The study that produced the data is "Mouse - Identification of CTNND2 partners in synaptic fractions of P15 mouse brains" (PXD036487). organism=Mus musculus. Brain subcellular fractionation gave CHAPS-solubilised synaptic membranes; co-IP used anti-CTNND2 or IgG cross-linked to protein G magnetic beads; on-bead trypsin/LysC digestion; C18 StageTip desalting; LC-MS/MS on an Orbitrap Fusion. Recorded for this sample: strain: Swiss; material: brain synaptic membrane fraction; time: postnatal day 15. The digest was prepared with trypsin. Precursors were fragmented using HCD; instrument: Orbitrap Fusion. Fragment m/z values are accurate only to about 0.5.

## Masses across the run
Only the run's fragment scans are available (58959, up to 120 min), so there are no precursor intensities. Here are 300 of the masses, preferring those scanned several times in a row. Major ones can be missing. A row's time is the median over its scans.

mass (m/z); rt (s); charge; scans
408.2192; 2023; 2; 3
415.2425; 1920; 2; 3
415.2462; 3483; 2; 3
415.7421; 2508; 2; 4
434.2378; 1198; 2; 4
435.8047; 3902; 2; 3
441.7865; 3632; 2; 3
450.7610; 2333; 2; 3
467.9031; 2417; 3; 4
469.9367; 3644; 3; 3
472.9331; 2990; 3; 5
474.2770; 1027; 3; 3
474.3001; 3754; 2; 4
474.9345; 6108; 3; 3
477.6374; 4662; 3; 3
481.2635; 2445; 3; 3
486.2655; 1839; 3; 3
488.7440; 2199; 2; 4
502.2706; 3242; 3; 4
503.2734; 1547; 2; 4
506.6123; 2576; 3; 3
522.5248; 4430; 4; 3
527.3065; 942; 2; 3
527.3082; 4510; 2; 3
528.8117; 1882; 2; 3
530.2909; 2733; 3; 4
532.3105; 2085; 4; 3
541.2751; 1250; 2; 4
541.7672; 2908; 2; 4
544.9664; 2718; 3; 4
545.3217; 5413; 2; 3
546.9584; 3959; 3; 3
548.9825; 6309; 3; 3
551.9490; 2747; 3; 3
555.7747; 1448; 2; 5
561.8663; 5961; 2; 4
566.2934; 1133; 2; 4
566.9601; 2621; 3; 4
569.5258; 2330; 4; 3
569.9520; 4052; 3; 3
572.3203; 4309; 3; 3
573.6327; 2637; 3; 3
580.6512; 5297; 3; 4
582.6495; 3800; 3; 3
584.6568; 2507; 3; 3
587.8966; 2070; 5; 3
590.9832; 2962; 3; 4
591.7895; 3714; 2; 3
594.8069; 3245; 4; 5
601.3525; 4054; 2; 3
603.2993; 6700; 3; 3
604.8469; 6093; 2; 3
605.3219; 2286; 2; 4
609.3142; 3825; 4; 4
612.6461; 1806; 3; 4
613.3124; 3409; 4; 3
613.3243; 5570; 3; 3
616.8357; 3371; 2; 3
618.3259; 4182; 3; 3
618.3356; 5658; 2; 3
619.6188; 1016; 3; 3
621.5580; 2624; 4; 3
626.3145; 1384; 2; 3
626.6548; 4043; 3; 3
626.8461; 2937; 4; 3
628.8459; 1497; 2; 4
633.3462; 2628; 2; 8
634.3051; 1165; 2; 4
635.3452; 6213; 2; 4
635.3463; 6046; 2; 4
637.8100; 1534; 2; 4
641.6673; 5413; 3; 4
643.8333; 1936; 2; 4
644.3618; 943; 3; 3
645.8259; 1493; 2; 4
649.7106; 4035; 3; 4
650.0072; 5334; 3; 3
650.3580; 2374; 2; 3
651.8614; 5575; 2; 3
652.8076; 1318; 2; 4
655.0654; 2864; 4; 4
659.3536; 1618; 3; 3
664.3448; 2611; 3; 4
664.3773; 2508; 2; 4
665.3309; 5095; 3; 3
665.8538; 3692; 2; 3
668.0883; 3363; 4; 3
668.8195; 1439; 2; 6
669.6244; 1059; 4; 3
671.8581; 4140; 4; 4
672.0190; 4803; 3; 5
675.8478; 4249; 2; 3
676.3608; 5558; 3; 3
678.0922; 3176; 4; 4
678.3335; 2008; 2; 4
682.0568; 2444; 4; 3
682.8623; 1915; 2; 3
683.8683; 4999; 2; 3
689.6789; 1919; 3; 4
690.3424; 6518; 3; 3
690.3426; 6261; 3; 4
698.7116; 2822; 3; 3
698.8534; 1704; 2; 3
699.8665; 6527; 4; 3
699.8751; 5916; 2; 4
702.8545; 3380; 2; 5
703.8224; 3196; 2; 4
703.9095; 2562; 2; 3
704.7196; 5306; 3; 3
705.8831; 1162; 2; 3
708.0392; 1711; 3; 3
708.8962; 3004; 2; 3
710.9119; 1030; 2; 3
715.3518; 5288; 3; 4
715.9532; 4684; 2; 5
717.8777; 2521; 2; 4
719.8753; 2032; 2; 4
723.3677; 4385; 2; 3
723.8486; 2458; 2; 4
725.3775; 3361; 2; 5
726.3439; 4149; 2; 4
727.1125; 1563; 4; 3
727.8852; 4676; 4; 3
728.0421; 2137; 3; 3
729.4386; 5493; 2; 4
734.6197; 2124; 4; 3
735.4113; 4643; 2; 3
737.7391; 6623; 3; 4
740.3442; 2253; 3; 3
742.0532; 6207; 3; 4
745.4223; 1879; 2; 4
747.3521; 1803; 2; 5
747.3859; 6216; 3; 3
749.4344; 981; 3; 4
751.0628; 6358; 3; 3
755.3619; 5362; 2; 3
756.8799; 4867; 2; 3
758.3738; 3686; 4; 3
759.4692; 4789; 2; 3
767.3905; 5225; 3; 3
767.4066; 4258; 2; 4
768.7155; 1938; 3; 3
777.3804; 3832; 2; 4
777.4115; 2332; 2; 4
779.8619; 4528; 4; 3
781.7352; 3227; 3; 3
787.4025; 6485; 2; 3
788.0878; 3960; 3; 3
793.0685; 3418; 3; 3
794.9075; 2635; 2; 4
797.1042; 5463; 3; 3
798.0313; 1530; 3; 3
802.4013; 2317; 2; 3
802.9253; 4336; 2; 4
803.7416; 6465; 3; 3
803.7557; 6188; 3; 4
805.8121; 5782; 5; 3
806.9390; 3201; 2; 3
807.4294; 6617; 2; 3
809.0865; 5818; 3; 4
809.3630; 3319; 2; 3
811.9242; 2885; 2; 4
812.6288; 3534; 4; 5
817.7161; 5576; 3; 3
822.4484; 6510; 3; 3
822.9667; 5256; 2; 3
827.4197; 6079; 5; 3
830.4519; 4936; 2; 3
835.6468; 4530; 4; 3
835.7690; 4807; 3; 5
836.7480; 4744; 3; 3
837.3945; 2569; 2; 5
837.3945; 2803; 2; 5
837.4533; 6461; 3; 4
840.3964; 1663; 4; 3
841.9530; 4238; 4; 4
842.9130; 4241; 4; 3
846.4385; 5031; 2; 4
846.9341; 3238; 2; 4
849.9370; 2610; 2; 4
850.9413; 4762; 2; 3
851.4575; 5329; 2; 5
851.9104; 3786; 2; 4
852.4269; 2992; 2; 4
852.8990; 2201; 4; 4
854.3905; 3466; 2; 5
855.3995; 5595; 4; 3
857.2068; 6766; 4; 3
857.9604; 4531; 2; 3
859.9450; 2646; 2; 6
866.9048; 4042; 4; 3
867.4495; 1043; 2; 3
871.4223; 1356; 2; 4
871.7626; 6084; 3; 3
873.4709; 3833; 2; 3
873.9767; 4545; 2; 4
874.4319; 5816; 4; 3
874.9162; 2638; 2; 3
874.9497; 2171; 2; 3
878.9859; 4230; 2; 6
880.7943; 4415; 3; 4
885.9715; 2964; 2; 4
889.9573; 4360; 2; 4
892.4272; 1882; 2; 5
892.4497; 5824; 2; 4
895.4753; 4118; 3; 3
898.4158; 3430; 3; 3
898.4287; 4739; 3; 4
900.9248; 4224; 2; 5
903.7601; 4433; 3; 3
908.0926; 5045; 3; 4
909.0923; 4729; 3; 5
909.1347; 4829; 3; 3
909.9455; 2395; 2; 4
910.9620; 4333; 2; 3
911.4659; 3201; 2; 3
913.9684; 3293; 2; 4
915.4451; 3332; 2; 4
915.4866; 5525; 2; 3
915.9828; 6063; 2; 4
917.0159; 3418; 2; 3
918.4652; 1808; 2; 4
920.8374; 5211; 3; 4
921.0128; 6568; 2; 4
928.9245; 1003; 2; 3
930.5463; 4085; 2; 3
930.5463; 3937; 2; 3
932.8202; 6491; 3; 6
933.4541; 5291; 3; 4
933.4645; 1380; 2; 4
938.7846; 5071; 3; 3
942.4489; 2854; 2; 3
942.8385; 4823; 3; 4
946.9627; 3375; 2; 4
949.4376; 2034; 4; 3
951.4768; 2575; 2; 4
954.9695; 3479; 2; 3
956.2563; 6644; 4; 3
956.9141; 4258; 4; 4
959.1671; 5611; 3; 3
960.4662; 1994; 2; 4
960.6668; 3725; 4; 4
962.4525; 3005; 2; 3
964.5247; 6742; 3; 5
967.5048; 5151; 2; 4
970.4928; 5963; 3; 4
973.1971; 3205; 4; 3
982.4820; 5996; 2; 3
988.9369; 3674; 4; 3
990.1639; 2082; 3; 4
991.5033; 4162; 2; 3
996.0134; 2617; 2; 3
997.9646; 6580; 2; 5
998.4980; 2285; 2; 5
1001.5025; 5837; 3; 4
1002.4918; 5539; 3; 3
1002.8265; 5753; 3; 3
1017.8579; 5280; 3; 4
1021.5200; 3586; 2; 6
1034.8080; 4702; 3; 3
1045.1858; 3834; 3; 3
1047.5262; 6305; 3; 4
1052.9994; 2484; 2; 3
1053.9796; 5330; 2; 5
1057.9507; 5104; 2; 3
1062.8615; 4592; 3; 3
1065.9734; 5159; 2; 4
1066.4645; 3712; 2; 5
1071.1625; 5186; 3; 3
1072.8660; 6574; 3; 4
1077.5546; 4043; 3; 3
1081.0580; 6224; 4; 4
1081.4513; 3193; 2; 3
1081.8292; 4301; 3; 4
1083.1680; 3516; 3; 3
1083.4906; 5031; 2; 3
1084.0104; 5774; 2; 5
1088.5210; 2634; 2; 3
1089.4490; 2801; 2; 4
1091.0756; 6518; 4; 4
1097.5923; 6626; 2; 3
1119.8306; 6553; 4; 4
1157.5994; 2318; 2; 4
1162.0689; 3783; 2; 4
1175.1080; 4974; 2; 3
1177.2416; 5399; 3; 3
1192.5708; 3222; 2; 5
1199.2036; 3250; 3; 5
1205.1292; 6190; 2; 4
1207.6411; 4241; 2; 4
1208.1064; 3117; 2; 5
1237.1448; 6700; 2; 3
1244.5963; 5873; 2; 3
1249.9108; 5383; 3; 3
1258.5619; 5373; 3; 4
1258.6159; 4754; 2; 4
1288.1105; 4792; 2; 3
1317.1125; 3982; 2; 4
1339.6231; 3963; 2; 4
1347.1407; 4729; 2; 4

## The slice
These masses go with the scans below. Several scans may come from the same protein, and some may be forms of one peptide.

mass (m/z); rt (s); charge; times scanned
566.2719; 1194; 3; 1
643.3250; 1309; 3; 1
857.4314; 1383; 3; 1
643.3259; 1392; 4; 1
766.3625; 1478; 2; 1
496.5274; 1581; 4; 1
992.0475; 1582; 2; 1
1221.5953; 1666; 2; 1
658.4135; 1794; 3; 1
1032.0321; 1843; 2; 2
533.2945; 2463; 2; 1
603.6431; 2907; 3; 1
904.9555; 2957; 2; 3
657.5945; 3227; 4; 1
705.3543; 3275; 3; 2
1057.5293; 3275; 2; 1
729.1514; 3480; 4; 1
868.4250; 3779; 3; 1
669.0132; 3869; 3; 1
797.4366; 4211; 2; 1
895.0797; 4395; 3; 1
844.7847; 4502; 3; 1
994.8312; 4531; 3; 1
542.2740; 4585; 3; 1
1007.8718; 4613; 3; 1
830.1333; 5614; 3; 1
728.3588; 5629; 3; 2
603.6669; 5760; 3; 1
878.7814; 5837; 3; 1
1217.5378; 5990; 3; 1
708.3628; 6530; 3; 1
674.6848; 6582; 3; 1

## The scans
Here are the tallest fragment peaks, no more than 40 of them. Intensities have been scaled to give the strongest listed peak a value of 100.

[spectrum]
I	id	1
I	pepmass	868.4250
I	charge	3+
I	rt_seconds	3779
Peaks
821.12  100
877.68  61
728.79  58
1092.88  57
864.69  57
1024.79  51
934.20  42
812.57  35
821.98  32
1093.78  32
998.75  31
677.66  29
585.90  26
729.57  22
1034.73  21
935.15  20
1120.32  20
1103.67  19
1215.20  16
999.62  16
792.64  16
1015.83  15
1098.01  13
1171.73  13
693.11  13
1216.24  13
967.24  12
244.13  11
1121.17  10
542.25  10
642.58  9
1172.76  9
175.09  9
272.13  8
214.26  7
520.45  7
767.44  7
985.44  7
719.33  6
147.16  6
Fragment assignments:
585.90 → y11++
642.58 → y12++ +L
693.11 → y13++ +T
728.79 → y14++ +A
792.64 → y15++ +Q
821.12 → y16++ +G
877.68 → y17++ +L
934.20 → y18++ +L
998.75 → y19++ +E
1120.32 → y22++ +GDA
147.16 → a2
175.09 → y1 or b2
244.13 → b3-H2O or y2-H2O
1171.73 → y23++ or b24++
1215.20 → y24++ or b25++
Candidate: SSSCGDAELLGQATLPVGSPSRPMSR
ID confidence: 0.99
Other candidates: none in contention

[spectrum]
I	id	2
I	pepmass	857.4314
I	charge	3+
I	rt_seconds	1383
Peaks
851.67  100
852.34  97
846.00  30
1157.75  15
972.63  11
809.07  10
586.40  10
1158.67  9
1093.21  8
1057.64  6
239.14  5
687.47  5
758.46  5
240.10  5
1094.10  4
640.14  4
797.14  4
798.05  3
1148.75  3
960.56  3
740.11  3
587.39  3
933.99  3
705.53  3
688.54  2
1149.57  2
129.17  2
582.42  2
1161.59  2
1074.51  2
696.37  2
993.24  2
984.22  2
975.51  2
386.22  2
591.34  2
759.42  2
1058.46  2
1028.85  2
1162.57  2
Fragment assignments:
586.40 → y5
687.47 → y6 +T
758.46 → y7 +A
960.56 → y9 +TT
1074.51 → y10 +N
1161.59 → y11 +S
972.63 → y18++
1093.21 → y21++ +AGL
1157.75 → y22++ +E
386.22 → b3 +QKE
591.34 → b11++
993.24 → b19++
1148.75 → y22-H2O++
239.14 → b2-H2O
809.07 → b23+++ or y23-H2O+++
851.67 → parent-H2O+++
587.39 → y5 isotope
688.54 → y6 isotope
759.42 → y7 isotope
1162.57 → y11 isotope
Candidate: QKEAGLSQSHDDLSNTTATPSVRK
ID confidence: 0.99
Other candidates: none in contention

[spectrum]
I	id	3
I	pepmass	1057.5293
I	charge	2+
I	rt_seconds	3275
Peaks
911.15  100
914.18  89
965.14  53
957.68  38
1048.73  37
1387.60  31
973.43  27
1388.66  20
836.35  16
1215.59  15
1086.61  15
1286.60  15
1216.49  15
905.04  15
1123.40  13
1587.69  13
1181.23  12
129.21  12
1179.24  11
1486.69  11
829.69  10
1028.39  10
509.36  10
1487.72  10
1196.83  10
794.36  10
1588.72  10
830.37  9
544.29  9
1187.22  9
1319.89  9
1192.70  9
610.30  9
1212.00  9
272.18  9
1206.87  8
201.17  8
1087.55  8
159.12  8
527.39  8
Fragment assignments:
272.18 → y2 +PR
544.29 → y5 +QGS
836.35 → y7 +YE
973.43 → y8 +H
1086.61 → y9 +L
1215.59 → y10 +E
1286.60 → y11 +A
1387.60 → y12 +T
1486.69 → y13 +V
1587.69 → y14 +T
794.36 → y14++
830.37 → y15++ +A
914.18 → y17++ +PA
957.68 → y18++ +S
201.17 → b2 +SL
527.39 → b6
1028.39 → b11
905.04 → y17-H2O++
509.36 → b6-H2O
610.30 → b7-H2O
1048.73 → parent-H2O++
1087.55 → y9 isotope
1216.49 → y10 isotope
1388.66 → y12 isotope
1487.72 → y13 isotope
1588.72 → y14 isotope
Candidate: SLSPAATVTAELHYEQGSPR
ID confidence: 0.99
Other candidates: none in contention

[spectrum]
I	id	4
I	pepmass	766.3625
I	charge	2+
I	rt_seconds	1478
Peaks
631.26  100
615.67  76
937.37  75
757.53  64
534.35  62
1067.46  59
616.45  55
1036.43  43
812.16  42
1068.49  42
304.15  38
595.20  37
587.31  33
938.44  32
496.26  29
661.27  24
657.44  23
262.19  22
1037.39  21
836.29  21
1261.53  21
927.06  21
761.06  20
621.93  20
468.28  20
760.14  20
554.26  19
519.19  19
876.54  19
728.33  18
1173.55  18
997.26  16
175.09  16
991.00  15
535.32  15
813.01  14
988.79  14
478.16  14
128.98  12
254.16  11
Fragment assignments:
175.09 → y1 +R
304.15 → y2 +E
519.19 → y4 +QS
836.29 → y7 +CVD
937.37 → y8 +T
1036.43 → y9 +V
1173.55 → y10 +H
587.31 → y10++
631.26 → y11++ +S
496.26 → b5
595.20 → b6 +V
621.93 → y11-H2O++
254.16 → b3-H2O
478.16 → b5-H2O
468.28 → a5
757.53 → parent-H2O++
938.44 → y8 isotope
1037.39 → y9 isotope
Candidate: ASISHVTCVDQSER
ID confidence: 0.99
Other candidates: none in contention

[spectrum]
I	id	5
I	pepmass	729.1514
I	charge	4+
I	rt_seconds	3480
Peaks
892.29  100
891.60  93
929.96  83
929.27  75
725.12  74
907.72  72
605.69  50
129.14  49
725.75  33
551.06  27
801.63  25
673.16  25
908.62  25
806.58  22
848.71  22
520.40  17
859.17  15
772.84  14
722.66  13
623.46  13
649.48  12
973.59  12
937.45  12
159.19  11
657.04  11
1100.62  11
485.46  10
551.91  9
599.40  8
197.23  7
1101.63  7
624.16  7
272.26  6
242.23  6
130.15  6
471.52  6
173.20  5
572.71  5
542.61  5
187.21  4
Fragment assignments:
272.26 → y2 +PR
572.71 → y10++
623.46 → y11++ +T
673.16 → y12++ +V
722.66 → y13++ +V
801.63 → y15++ +GT
859.17 → y16++ +D
907.72 → y17++ +P
605.69 → y17+++
848.71 → y23+++
891.60 → y24+++ +E
929.27 → y25+++ +I
242.23 → b2 +KI
485.46 → b8++
1100.62 → b9 +M
551.06 → b9++
657.04 → b11++ +PD
599.40 → b5 or b10++
772.84 → y14++ or y21+++
1101.63 → b9 isotope
Candidate: KIELDRTIMPDGTVVTTVTTVQSRPR
ID confidence: 0.99
Other candidates: none in contention

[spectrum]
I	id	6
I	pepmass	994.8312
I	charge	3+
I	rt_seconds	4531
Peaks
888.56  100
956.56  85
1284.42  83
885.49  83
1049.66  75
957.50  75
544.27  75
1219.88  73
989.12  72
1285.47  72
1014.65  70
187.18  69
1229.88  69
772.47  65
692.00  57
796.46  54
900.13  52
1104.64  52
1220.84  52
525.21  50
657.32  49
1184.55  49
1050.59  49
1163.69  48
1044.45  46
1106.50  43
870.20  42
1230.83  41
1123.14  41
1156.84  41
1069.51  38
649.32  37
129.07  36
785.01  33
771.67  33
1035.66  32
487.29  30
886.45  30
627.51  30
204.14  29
Fragment assignments:
487.29 → y4
544.27 → y5 +G
657.32 → y6 +L
772.47 → y7 +D
885.49 → y8 +L
956.56 → y9 +A
1069.51 → y10 +L
1184.55 → y11 +D
1284.42 → y23++
627.51 → b11++
692.00 → b12++ +E
785.01 → b13++ +W
900.13 → b15++ +TE
1049.66 → b18++ +DLA
1106.50 → b19++ +L
1163.69 → b20++ +D
989.12 → parent-H2O+++
886.45 → y8 isotope
Candidate: WTKPMRAGPEVEWTEDLALDLGPQSR
ID confidence: 0.90
Other candidates: none in contention

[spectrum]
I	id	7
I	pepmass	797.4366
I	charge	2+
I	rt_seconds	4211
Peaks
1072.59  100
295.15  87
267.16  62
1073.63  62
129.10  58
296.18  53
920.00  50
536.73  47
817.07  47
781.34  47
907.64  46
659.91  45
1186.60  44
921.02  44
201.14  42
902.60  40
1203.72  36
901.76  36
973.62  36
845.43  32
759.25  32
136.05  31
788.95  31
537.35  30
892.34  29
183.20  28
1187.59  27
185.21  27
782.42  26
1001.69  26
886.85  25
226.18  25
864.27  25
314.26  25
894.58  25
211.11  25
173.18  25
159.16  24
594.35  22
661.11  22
Fragment assignments:
1072.59 → y10
536.73 → y10++
1186.60 → y11 +N
295.15 → b2 +FF
129.10 → y1-H2O
267.16 → a2
1073.63 → y10 isotope
1187.59 → y11 isotope
Candidate: FFINPSGQITTLQK
ID confidence: 0.60
Other candidates: none in contention

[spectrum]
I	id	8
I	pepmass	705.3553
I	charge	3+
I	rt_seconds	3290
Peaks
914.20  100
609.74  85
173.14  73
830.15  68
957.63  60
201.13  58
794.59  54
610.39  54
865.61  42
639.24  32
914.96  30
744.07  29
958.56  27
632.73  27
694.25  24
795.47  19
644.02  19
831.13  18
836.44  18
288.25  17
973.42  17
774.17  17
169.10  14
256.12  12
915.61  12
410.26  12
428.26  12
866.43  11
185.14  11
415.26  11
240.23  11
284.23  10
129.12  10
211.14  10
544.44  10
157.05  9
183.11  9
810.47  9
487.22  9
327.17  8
Same neutral mass as scan 3, at another charge and at about the same time. The peaks in common include that scan's b2, y5, y7, y8, y14++, y15++, y17++ and y18++.
Fragment assignments:
544.44 → y5
836.44 → y7 +YE
973.42 → y8 +H
487.22 → y8++
644.02 → y11++ +AEL
694.25 → y12++ +T
744.07 → y13++ +V
794.59 → y14++ +T
830.15 → y15++ +A
865.61 → y16++ +A
914.20 → y17++ +P
609.74 → y17+++
957.63 → y18++ +S
201.13 → b2 +SL
288.25 → b3 +S
157.05 → y1-H2O
183.11 → b2-H2O
610.39 → b7-H2O
810.47 → b9-H2O
173.14 → a2
428.26 → a5
Candidate: SLSPAATVTAELHYEQGSPR
ID confidence: 0.99
Other candidates: none in contention

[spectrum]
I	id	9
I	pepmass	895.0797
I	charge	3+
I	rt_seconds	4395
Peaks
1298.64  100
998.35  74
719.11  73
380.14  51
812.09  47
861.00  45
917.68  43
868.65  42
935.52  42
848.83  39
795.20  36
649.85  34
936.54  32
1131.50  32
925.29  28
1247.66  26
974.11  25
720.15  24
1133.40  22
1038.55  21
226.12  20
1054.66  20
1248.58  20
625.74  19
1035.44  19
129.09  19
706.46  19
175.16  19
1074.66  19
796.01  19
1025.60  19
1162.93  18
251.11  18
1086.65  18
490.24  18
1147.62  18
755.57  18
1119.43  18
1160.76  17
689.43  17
Against scan 1, this peptide measures about 79.96 Da heavier. Shifted by that mass, divided by the ion's charge: scan 1's y11++ to 625.74, y16++ to 861.00, y17++ to 917.68, y18++ to 974.11, y19++ to 1038.55.
Fragment assignments:
490.24 → y4
1054.66 → y9
625.74 → y11++ +PV
861.00 → y16++
917.68 → y17++ +L
974.11 → y18++ +L
649.85 → y18+++
1038.55 → y19++ +E
1131.50 → y21++ +DA
1298.64 → y25++
812.09 → y16-H3PO4++
868.65 → y17-H3PO4++
925.29 → y18-H3PO4++
175.16 → y1 or b2
1162.93 → b24-H3PO4++ or y23-H3PO4++
Candidate: SSSCGDAELLGQATLPVGS[Phospho]PSRPMSR
ID confidence: 0.85
Other candidates: none in contention

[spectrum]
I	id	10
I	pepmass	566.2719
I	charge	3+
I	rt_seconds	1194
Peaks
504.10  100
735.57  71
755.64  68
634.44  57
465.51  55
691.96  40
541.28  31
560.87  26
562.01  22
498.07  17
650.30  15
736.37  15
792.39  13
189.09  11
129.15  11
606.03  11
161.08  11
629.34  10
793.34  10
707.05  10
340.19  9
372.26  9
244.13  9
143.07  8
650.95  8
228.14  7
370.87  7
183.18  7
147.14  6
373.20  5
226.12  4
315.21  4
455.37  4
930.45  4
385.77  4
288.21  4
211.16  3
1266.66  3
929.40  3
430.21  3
Fragment assignments: none made
Candidate: no peptide assigned

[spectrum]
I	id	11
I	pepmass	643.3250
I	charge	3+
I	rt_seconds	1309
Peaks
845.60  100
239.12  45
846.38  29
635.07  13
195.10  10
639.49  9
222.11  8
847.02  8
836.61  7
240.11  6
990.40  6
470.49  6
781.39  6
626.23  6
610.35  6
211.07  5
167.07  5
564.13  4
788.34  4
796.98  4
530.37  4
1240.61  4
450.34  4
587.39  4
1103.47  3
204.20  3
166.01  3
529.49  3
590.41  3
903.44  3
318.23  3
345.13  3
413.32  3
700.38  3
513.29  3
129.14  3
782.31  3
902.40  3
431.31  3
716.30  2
Fragment assignments:
204.20 → y2 +GK
167.07 → y3++ +E
788.34 → y7
903.44 → y8 +D
990.40 → y9 +S
1103.47 → y10 +L
1240.61 → y11 +H
796.98 → y15++
845.60 → y16++ +P
239.12 → b2 +TH
413.32 → b8++
513.29 → b10++ +LS
129.14 → y1-H2O
222.11 → b2-NH3
211.07 → a2
Candidate: THPGPVVHLSDSPRDEGK
ID confidence: 0.99
Other candidates: none in contention

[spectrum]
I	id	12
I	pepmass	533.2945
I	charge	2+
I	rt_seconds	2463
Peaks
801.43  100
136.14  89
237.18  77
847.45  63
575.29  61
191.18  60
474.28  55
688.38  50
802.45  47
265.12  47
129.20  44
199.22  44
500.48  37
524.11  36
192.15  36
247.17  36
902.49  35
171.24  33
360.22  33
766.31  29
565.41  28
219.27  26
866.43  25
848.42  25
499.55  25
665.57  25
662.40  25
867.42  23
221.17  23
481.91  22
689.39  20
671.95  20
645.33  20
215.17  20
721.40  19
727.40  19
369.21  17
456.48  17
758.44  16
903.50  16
Fragment assignments:
474.28 → y4
575.29 → y5 +T
688.38 → y6 +L
801.43 → y7 +L
902.49 → y8 +T
265.12 → b2 +YT
689.39 → b6
247.17 → b2-H2O
360.22 → b3-H2O
237.18 → a2
524.11 → parent-H2O++
802.45 → y7 isotope
903.50 → y8 isotope
Candidate: YTLLTPTEK
ID confidence: 0.99
Other candidates: none in contention

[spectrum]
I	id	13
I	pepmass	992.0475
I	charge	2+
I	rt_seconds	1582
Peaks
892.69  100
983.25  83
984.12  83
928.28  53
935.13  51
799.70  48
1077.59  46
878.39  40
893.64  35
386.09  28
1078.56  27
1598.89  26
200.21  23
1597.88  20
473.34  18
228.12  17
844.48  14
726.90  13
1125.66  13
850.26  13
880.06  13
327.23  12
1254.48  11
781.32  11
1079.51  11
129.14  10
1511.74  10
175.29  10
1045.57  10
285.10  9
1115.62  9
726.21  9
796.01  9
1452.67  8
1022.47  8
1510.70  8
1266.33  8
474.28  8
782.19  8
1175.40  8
Fragment assignments:
473.34 → y4
1597.88 → y15
799.70 → y15++
850.26 → y16++ +T
878.39 → y17++ +G
935.13 → y18++ +L
228.12 → b2 +NL
285.10 → b3 +G
386.09 → b4 +T
1510.70 → b15
129.14 → y1-H2O
200.21 → a2
983.25 → parent-H2O++
474.28 → y4 isotope
Candidate: NLGTPTSSTPRPSITPTKK
ID confidence: 0.90
Other candidates: none in contention

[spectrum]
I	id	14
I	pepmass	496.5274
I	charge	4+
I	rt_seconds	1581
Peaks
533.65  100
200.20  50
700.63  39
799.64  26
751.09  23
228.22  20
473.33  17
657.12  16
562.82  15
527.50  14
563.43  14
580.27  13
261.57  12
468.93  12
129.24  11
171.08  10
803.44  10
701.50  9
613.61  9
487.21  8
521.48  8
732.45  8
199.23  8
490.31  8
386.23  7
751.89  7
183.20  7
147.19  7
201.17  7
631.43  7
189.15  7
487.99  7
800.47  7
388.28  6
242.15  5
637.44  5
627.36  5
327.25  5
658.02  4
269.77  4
Same neutral mass as scan 13, in a different charge state and at about the same time. The peaks in common include that scan's b2, b4, y4 and y15++.
Fragment assignments:
147.19 → y1 +K
473.33 → y4 +PTK
562.82 → y10++
613.61 → y11++ +T
657.12 → y12++ +S
700.63 → y13++ +S
751.09 → y14++ +T
799.64 → y15++ +P
533.65 → y15+++
228.22 → b2 +NL
386.23 → b4 +GT
200.20 → a2
129.24 → y1-H2O or y2-H2O++
Candidate: NLGTPTSSTPRPSITPTKK
ID confidence: 0.99
Other candidates: none in contention

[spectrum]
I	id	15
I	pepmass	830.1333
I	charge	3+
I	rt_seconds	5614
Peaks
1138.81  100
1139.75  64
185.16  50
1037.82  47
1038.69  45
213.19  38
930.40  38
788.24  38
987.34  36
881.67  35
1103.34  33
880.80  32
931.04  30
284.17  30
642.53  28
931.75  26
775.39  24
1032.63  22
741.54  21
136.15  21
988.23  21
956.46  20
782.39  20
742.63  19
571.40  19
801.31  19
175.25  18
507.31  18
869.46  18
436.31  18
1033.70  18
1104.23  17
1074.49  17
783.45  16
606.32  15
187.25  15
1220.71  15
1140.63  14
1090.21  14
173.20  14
Fragment assignments:
175.25 → y1 +R
571.40 → y5
642.53 → y6 +A
741.54 → y7 +V
1032.63 → y10 +GSF
1220.71 → y12 +TS
788.24 → y15++ +PEK
880.80 → y17++ +GE
930.40 → y18++ +V
987.34 → y19++ +I
1037.82 → y20++ +T
1103.34 → y21++ +M
1138.81 → y22++ +A
213.19 → b2 +LV
284.17 → b3 +A
801.31 → b16++
185.16 → a2
1033.70 → y10 isotope
Candidate: LVAMTIVGEPEKTSGSFVALVLAR
ID confidence: 0.99
Other candidates: none in contention

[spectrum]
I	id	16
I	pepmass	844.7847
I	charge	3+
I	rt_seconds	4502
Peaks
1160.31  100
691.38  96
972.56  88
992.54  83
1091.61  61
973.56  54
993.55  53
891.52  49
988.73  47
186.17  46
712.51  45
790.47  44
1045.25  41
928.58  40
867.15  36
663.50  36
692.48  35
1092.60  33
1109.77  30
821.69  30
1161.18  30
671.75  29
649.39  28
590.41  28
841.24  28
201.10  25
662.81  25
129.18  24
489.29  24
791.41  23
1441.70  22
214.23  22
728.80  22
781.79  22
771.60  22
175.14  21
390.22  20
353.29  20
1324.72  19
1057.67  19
Fragment assignments:
175.14 → y1 +R
390.22 → y3 +QS
489.29 → y4 +V
590.41 → y5 +T
691.38 → y6 +T
790.47 → y7 +V
891.52 → y8 +T
992.54 → y9 +T
1091.61 → y10 +V
972.56 → b8
671.75 → b12++
1441.70 → b13 +V
821.69 → b15++ +VT
1324.72 → b12-H2O
662.81 → b12-H2O++
712.51 → b13-H2O++
692.48 → y6 isotope
791.41 → y7 isotope
973.56 → b8 isotope
993.55 → y9 isotope
1092.60 → y10 isotope
Candidate: IELDRTIMPDGTVVTTVTTVQSR
ID confidence: 0.99
Other candidates: none in contention

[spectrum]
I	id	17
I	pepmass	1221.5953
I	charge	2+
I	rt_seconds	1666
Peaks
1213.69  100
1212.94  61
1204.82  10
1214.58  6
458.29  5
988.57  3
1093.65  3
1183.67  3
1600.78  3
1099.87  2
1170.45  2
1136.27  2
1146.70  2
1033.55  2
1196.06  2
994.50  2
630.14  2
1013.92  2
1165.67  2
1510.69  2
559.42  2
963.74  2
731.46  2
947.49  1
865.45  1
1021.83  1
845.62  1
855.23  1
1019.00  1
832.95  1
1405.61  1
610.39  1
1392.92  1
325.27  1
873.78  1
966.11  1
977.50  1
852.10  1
Relative to scan 2, this peptide measures about 128.10 Da lighter. Shifted by that mass, divided by the ion's charge: that scan's y5 to 458.29 (y4 here), y6 to 559.42 (y5 here), y11 to 1033.55 (y10 here), y22++ to 1093.65 (y21++ here).
Fragment assignments:
458.29 → y4
559.42 → y5 +T
731.46 → y7 +TA
1033.55 → y10 +SNT
1146.70 → y11 +L
1600.78 → y15
1093.65 → y21++
1212.94 → parent-H2O++
Candidate: QKEAGLSQSHDDLSNTTATPSVR
ID confidence: 0.90
Other candidates: none in contention

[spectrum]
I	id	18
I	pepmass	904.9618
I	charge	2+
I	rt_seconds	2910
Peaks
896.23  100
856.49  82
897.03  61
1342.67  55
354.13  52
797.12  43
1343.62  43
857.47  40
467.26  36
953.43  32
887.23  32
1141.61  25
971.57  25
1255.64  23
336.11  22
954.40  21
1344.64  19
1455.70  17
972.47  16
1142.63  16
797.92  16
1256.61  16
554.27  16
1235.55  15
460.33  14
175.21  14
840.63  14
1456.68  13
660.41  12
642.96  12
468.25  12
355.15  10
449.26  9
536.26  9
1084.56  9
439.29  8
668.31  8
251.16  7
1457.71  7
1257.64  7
Fragment assignments:
175.21 → y1 +R
460.33 → y4 +TAI
660.41 → y6 +AE
856.49 → y8 +PV
971.57 → y9 +D
1084.56 → y10 +L
1141.61 → y11 +G
1255.64 → y12 +N
1342.67 → y13 +S
1455.70 → y14 +L
797.12 → y15++ +H
840.63 → y16++ +S
354.13 → b3 +ESH
467.26 → b4 +L
554.27 → b5 +S
668.31 → b6 +N
953.43 → b9 +GLD
336.11 → b3-H2O
449.26 → b4-H2O
536.26 → b5-H2O
439.29 → a4
896.23 → parent-H2O++
355.15 → b3 isotope
468.25 → b4 isotope
857.47 → y8 isotope
954.40 → b9 isotope
972.47 → y9 isotope
1142.63 → y11 isotope
1256.61 → y12 isotope
1343.62 → y13 isotope
1456.68 → y14 isotope
Candidate: ESHLSNGLDPVAETAIR
ID confidence: 0.99
Other candidates: none in contention

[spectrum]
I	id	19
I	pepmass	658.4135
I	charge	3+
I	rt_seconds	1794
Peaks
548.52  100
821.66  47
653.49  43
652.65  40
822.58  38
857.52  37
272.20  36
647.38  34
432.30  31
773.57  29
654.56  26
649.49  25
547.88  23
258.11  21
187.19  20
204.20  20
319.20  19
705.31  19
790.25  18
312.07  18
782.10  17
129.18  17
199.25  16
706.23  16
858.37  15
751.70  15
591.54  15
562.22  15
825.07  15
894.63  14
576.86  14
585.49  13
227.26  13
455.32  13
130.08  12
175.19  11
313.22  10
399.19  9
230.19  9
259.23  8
Fragment assignments: none made
Candidate: none found

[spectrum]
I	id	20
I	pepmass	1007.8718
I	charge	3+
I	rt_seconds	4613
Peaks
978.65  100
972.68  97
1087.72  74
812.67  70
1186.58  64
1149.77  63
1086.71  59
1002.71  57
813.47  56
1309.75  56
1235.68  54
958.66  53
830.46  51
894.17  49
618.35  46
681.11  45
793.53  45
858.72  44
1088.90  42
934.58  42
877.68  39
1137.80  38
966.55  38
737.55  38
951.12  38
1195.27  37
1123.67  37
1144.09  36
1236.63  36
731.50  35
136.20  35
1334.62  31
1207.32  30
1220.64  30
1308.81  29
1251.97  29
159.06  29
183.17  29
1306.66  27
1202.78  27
Fragment assignments:
618.35 → y5
731.50 → y6 +L
830.46 → y7 +V
958.66 → y8 +Q
1235.68 → y10 +NY
1306.66 → y11 +A
1137.80 → y19++
681.11 → b11++
737.55 → b12++ +I
858.72 → b14++ +EL
894.17 → b15++ +A
951.12 → b16++ +N
1202.78 → b20++
1087.72 → b18-H2O++
136.20 → Y immonium
1236.63 → y10 isotope
Candidate: QKHPEKEIEQLIELANYQVLSQQQK
ID confidence: 0.99
Other candidates: none in contention

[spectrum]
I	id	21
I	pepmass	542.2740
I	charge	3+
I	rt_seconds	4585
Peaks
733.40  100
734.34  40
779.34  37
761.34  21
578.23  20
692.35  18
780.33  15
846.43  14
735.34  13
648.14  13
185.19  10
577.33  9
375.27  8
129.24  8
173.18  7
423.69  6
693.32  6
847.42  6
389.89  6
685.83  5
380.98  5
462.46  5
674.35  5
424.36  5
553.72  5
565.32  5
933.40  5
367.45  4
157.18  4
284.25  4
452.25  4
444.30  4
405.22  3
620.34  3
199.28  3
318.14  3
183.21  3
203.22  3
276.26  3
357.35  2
Fragment assignments:
462.46 → y4
577.33 → y5 +D
733.40 → y6 +R
367.45 → y6++
692.35 → y11++
405.22 → b3 +LKY
203.22 → b3++
129.24 → y1-H2O
444.30 → y4-H2O
734.34 → y6 isotope
Candidate: LKYIMQDRDNNSK
ID confidence: 0.95
Other candidates: none in contention

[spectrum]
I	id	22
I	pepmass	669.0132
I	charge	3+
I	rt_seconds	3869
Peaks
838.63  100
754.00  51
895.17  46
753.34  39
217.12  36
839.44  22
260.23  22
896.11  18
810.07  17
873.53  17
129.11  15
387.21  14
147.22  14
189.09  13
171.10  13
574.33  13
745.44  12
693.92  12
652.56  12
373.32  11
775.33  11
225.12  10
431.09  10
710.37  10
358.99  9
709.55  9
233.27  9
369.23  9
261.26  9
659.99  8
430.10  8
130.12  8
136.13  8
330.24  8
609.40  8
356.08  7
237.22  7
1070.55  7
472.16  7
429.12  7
Fragment assignments:
147.22 → y1 +K
260.23 → y2 +I
373.32 → y3 +L
1070.55 → y10
609.40 → y11++ +F
753.34 → y14++ +SNS
810.07 → y15++ +I
838.63 → y16++ +G
895.17 → y17++ +L
217.12 → b2 +TD
330.24 → b3 +L
387.21 → b4 +G
873.53 → b17++
129.11 → y1-H2O
369.23 → b4-H2O
189.09 → a2
Candidate: TDLGISNSFSHSSGELLIK
ID confidence: 0.99
Other candidates: none in contention

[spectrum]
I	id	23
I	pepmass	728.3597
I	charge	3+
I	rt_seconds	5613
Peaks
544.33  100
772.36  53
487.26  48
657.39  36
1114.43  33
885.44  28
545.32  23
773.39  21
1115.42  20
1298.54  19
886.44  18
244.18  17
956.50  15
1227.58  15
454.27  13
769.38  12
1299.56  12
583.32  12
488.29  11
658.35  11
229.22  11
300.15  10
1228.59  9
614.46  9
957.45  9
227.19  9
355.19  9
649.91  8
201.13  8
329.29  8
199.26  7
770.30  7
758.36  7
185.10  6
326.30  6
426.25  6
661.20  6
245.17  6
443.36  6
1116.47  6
Against scan 6, this peptide measures about 799.41 Da lighter. Recurring here: scan 6's y4, y5, y6, y7, y8 and y9. Shifted by that mass, divided by the ion's charge: scan 6's b18++ to 649.91 (b12++ here).
Fragment assignments:
487.26 → y4
544.33 → y5 +G
657.39 → y6 +L
329.29 → y6++
772.36 → y7 +D
885.44 → y8 +L
443.36 → y8++
956.50 → y9 +A
355.19 → b4
454.27 → b5 +V
583.32 → b6 +E
769.38 → b7 +W
1114.43 → b10 +TED
1227.58 → b11 +L
614.46 → b11++
1298.54 → b12 +A
649.91 → b12++
426.25 → a5
244.18 → y2-H2O or y4++
488.29 → y4 isotope
545.32 → y5 isotope
658.35 → y6 isotope
770.30 → b7 isotope
773.39 → y7 isotope
886.44 → y8 isotope
957.45 → y9 isotope
1115.42 → b10 isotope
1228.59 → b11 isotope
1299.56 → b12 isotope
Candidate: AGPEVEWTEDLALDLGPQSR
ID confidence: 0.99
Other candidates: none in contention

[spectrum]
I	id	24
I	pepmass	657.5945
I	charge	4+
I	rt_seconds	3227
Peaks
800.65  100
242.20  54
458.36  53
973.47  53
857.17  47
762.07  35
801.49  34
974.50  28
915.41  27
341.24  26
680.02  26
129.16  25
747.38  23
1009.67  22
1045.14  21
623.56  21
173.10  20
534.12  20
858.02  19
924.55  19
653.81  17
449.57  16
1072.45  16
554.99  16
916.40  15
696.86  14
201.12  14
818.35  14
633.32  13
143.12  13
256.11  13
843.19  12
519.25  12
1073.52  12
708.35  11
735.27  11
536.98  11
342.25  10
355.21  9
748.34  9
Fragment assignments:
519.25 → y5
633.32 → y6 +N
747.38 → y7 +N
818.35 → y8 +A
915.41 → y9 +P
458.36 → y9++
242.20 → b2 +LQ
355.21 → b3 +I
800.65 → b14++
534.12 → b14+++
857.17 → b15++ +L
129.16 → y1-H2O
748.34 → y7 isotope
916.40 → y9 isotope
Candidate: LQIPKPLSDHLQNDLPANNGNNSK
ID confidence: 0.90
Other candidates: none in contention

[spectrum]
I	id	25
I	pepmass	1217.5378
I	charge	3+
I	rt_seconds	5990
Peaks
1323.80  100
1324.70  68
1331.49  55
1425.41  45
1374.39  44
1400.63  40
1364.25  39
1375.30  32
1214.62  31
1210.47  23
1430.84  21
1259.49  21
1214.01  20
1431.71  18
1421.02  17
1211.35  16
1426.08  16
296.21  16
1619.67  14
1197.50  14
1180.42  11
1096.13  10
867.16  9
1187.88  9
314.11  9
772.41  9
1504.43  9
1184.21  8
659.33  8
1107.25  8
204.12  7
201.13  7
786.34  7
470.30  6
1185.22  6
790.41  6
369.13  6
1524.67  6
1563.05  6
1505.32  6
Fragment assignments:
1096.13 → y18++
1210.47 → y20++ +ND
1323.80 → y22++ +PE
1374.39 → y23++ +T
1430.84 → y24++ +L
1504.43 → y25++ +F
201.13 → b2 +LS
314.11 → b3 +I
790.41 → b7
296.21 → b3-H2O
772.41 → b7-H2O
Candidate: LSIVDDFLTPENDYEEMSFHDDQGSFVTNER via the M+1 peak
ID confidence: 0.85
Other candidates: none in contention

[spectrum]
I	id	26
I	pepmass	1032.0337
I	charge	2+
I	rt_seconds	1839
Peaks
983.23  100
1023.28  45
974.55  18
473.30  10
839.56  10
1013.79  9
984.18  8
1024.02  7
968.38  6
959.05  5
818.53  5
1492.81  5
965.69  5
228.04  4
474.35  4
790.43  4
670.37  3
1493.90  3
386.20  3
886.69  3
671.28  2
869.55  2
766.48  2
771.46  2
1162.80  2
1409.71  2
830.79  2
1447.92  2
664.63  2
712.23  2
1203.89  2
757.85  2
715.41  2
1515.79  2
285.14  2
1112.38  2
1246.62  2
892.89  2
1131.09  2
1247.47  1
Compared with scan 14, the neutral mass is about 79.97 Da heavier. Recurring here: that scan's b2, b4 and y4. Moved by the same mass, divided by the ion's charge: that scan's y15++ to 839.56.
Fragment assignments:
473.30 → y4
839.56 → y15++
228.04 → b2 +NL
285.14 → b3 +G
386.20 → b4 +T
1409.71 → b14
959.05 → b18++
790.43 → y15-H3PO4++
869.55 → y17-H3PO4++
1492.81 → b15-H3PO4
983.23 → parent-H3PO4++
1023.28 → parent-H2O++
474.35 → y4 isotope
1493.90 → b15-H3PO4 isotope
Candidate: NLGTPTSSTPRPSIT[Phospho]PTKK
ID confidence: 0.80
Other candidates: NLGTPTSSTPRPS[Phospho]ITPTKK (confidence 0.05); NLGTPTSST[Phospho]PRPSITPTKK (confidence 0.05)
Localization is not certain.

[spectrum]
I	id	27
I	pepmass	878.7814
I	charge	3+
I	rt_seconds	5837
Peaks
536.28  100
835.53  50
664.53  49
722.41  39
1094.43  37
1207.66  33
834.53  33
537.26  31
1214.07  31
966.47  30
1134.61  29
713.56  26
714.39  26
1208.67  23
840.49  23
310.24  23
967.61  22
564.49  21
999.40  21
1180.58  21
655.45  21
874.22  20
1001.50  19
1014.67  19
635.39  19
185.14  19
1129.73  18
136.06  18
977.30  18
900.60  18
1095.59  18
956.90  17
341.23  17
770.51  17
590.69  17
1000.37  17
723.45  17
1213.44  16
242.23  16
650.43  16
Fragment assignments:
310.24 → y2 +YK
536.28 → y4 +PE
635.39 → y5 +V
722.41 → y6 +S
835.53 → y7 +L
966.47 → y8 +M
1094.43 → y9 +Q
1207.66 → y10 +L
840.49 → b8
1180.58 → b11 +PDQ
590.69 → b11++
664.53 → b12++ +F
770.51 → b14++ +VL
834.53 → b15++ +Q
956.90 → b17++ +ML
655.45 → b12-H2O++
136.06 → Y immonium
537.26 → y4 isotope
723.45 → y6 isotope
967.61 → y8 isotope
1095.59 → y9 isotope
1208.67 → y10 isotope
Candidate: EAPGRLSEPDQFVLQMLSVPEYK via the M+1 peak
ID confidence: 0.99
Other candidates: none in contention

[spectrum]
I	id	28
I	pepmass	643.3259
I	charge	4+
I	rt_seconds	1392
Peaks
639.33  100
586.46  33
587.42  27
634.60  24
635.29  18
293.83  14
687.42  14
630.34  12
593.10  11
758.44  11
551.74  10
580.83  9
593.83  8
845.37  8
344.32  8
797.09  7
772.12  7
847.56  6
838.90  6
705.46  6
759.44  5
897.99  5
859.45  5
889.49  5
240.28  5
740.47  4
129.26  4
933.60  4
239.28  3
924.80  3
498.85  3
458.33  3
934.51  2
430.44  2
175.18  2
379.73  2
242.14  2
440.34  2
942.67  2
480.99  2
Same neutral mass as scan 2, in a different charge state and at about the same time. Recurring here: scan 2's y5, y6 and y7.
Fragment assignments:
586.46 → y5
293.83 → y5++
687.42 → y6 +T
344.32 → y6++
758.44 → y7 +A
379.73 → y7++
859.45 → y8 +T
430.44 → y8++
239.28 → b2-H2O
240.28 → b2-NH3
847.56 → b16-H2O++
897.99 → b17-H2O++
933.60 → b18-H2O++
759.44 → y7 isotope
Candidate: QKEAGLSQSHDDLSNTTATPSVRK
ID confidence: 0.90
Other candidates: none in contention

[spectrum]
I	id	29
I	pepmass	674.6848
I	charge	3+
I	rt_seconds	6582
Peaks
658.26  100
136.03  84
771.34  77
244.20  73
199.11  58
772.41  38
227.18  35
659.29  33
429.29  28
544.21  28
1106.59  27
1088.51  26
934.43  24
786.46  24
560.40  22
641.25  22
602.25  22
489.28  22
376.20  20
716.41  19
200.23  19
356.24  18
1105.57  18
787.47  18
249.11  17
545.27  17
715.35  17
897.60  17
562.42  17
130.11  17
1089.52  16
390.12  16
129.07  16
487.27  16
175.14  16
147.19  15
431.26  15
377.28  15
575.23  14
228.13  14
Fragment assignments:
147.19 → y1 +K
244.20 → y2 +P
429.29 → y4 +GQ
544.21 → y5 +D
658.26 → y6 +N
771.34 → y7 +L
934.43 → y8 +Y
1105.57 → y10 +GN
227.18 → b2 +IL
356.24 → b3 +E
602.25 → b5 +FV
715.35 → b6 +L
786.46 → b7 +A
1088.51 → b10 +MGN
129.07 → y1-H2O
130.11 → y1-NH3
641.25 → y6-NH3
199.11 → a2
136.03 → Y immonium
659.29 → y6 isotope
772.41 → y7 isotope
1089.52 → b10 isotope
Candidate: ILEFVLAMGNYLNDGQPK
ID confidence: 0.99
Other candidates: none in contention

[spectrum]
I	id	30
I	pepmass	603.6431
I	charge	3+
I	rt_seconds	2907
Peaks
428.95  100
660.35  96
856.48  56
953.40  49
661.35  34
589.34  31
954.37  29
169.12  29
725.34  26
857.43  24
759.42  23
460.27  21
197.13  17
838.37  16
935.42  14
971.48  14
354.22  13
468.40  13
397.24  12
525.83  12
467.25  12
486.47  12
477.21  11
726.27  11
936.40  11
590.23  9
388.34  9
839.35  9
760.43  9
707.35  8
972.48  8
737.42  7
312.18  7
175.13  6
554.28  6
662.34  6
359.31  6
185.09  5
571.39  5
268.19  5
Same neutral mass as scan 18, at another charge and at about the same time. Shared peaks include that scan's b4, b5, b9, y1, y4, y6, y8 and y9.
Fragment assignments:
175.13 → y1 +R
359.31 → y3 +AI
460.27 → y4 +T
589.34 → y5 +E
660.35 → y6 +A
759.42 → y7 +V
856.48 → y8 +P
428.95 → y8++
971.48 → y9 +D
486.47 → y9++
354.22 → b3 +ESH
467.25 → b4 +L
554.28 → b5 +S
725.34 → b7 +NG
838.37 → b8 +L
953.40 → b9 +D
525.83 → b10++ +P
707.35 → b7-H2O
935.42 → b9-H2O
468.40 → b9-H2O++
477.21 → b9++ or y9-H2O++
590.23 → y5 isotope
661.35 → y6 isotope
726.27 → b7 isotope
760.43 → y7 isotope
839.35 → b8 isotope
857.43 → y8 isotope
936.40 → b9-H2O isotope
954.37 → b9 isotope
972.48 → y9 isotope
Candidate: ESHLSNGLDPVAETAIR
ID confidence: 0.99
Other candidates: none in contention

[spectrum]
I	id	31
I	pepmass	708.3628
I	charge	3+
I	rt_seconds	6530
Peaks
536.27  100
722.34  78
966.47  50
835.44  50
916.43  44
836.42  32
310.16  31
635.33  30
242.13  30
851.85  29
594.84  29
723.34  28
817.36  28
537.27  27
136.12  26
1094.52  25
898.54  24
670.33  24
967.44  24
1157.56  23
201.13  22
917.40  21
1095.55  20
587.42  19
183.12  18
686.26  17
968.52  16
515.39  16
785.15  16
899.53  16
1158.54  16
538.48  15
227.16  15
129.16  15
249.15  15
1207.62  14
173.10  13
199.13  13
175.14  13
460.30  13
Fragment assignments:
310.16 → y2 +YK
536.27 → y4 +PE
635.33 → y5 +V
722.34 → y6 +S
835.44 → y7 +L
966.47 → y8 +M
1094.52 → y9 +Q
1207.62 → y10 +L
201.13 → b2 +LS
670.33 → b6
817.36 → b7 +F
916.43 → b8 +V
515.39 → b9++ +L
1157.56 → b10 +Q
129.16 → y1-H2O
183.12 → b2-H2O
173.10 → a2
898.54 → b16-H2O++ or b8-H2O
136.12 → Y immonium
537.27 → y4 isotope
723.34 → y6 isotope
836.42 → y7 isotope
917.40 → b8 isotope
967.44 → y8 isotope
1095.55 → y9 isotope
1158.54 → b10 isotope
Candidate: LSEPDQFVLQMLSVPEYK
ID confidence: 0.99
Other candidates: none in contention

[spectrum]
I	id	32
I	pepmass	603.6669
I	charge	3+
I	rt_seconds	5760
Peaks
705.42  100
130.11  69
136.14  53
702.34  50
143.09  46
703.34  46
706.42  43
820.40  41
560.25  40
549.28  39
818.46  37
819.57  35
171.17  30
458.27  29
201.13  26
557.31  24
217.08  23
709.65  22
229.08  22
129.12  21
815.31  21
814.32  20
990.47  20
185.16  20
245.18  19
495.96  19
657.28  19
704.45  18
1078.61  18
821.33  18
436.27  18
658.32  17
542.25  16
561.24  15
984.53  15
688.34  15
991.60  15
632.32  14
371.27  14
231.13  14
Fragment assignments:
436.27 → y4
549.28 → y5 +I
705.42 → y7 +GV
818.46 → y8 +L
1078.61 → y10 +PY
171.17 → b2 +AV
990.47 → b9
495.96 → b9++
129.12 → y1-H2O
130.11 → y1-NH3
231.13 → y2-NH3
143.09 → a2
702.34 → a7
688.34 → y7-NH3 or y13-H2O++
136.14 → Y immonium
706.42 → y7 isotope
991.60 → b9 isotope
Candidate: AVPFSIDPYLGVISTTK via the M+1 peak
ID confidence: 0.90
Other candidates: none in contention

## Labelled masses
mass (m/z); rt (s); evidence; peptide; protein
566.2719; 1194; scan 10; no label; -
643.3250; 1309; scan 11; THPGPVVHLSDSPRDEGK; Stxbp5l
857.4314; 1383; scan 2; QKEAGLSQSHDDLSNTTATPSVRK; C2cd2l
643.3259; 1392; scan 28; QKEAGLSQSHDDLSNTTATPSVRK; C2cd2l
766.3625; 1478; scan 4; ASISHVTCVDQSER; C2cd2l
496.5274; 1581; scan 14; NLGTPTSSTPRPSITPTKK; C2cd2l
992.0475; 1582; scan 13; NLGTPTSSTPRPSITPTKK; C2cd2l
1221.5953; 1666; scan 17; QKEAGLSQSHDDLSNTTATPSVR; C2cd2l
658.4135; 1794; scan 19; no label; -
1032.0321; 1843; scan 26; NLGTPTSSTPRPSIT[Phospho]PTKK (site uncertain); C2cd2l
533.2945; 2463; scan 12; YTLLTPTEK; Fat2
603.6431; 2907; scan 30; ESHLSNGLDPVAETAIR; C2cd2l
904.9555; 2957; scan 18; ESHLSNGLDPVAETAIR; C2cd2l
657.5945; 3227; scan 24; LQIPKPLSDHLQNDLPANNGNNSK; Zfyve9
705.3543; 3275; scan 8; SLSPAATVTAELHYEQGSPR; C2cd2l
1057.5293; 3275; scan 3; SLSPAATVTAELHYEQGSPR; C2cd2l
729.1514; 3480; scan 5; KIELDRTIMPDGTVVTTVTTVQSRPR; C2cd2l
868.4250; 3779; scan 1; SSSCGDAELLGQATLPVGSPSRPMSR; C2cd2l
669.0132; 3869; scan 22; TDLGISNSFSHSSGELLIK; Zfyve9
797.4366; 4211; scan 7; FFINPSGQITTLQK (uncertain); Fat2, if the peptide is right
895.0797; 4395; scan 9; SSSCGDAELLGQATLPVGS[Phospho]PSRPMSR; C2cd2l
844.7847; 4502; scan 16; IELDRTIMPDGTVVTTVTTVQSR; C2cd2l
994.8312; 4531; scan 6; WTKPMRAGPEVEWTEDLALDLGPQSR; C2cd2l
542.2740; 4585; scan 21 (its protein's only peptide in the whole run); LKYIMQDRDNNSK; Mroh8 (rests on one peptide)
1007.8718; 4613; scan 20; QKHPEKEIEQLIELANYQVLSQQQK; Slc8a1
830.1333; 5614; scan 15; LVAMTIVGEPEKTSGSFVALVLAR; Dync2i1
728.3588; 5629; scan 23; AGPEVEWTEDLALDLGPQSR; C2cd2l
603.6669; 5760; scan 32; AVPFSIDPYLGVISTTK via the M+1 peak; Fat2
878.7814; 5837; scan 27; EAPGRLSEPDQFVLQMLSVPEYK via the M+1 peak; Grid2ip
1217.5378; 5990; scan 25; LSIVDDFLTPENDYEEMSFHDDQGSFVTNER via the M+1 peak; Grid2ip
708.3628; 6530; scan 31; LSEPDQFVLQMLSVPEYK; Grid2ip
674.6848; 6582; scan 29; ILEFVLAMGNYLNDGQPK; Grid2ip

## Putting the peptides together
- Scans 1, 2, 3, 4, 5, 6, 8, 9, 13, 14, 16, 17, 18, 23, 26, 28 and 30: 11 peptides of Phospholipid transfer protein C2CD2L (C2cd2l, Q80X80). These scans cover residues 135-148, 322-347, 356-381, 394-457, 498-514 and 654-677 of its 706 residues.
- Scans 12 and 32: 2 peptides of Protocadherin Fat 2 (Fat2, Q5F226). These scans cover residues 502-518 and 857-865 of its 4351 residues. Scan 7 may belong here too.
- Scans 22 and 24: 2 peptides of Zinc finger FYVE domain-containing protein (Zfyve9, A2A8R0). These scans cover residues 298-316 and 561-584 of its 1397 residues.
- Scans 25, 27, 29 and 31: 4 peptides of Delphilin (Grid2ip, Q0QWG9). These scans cover residues 686-716, 947-969 and 1011-1028 of its 1203 residues.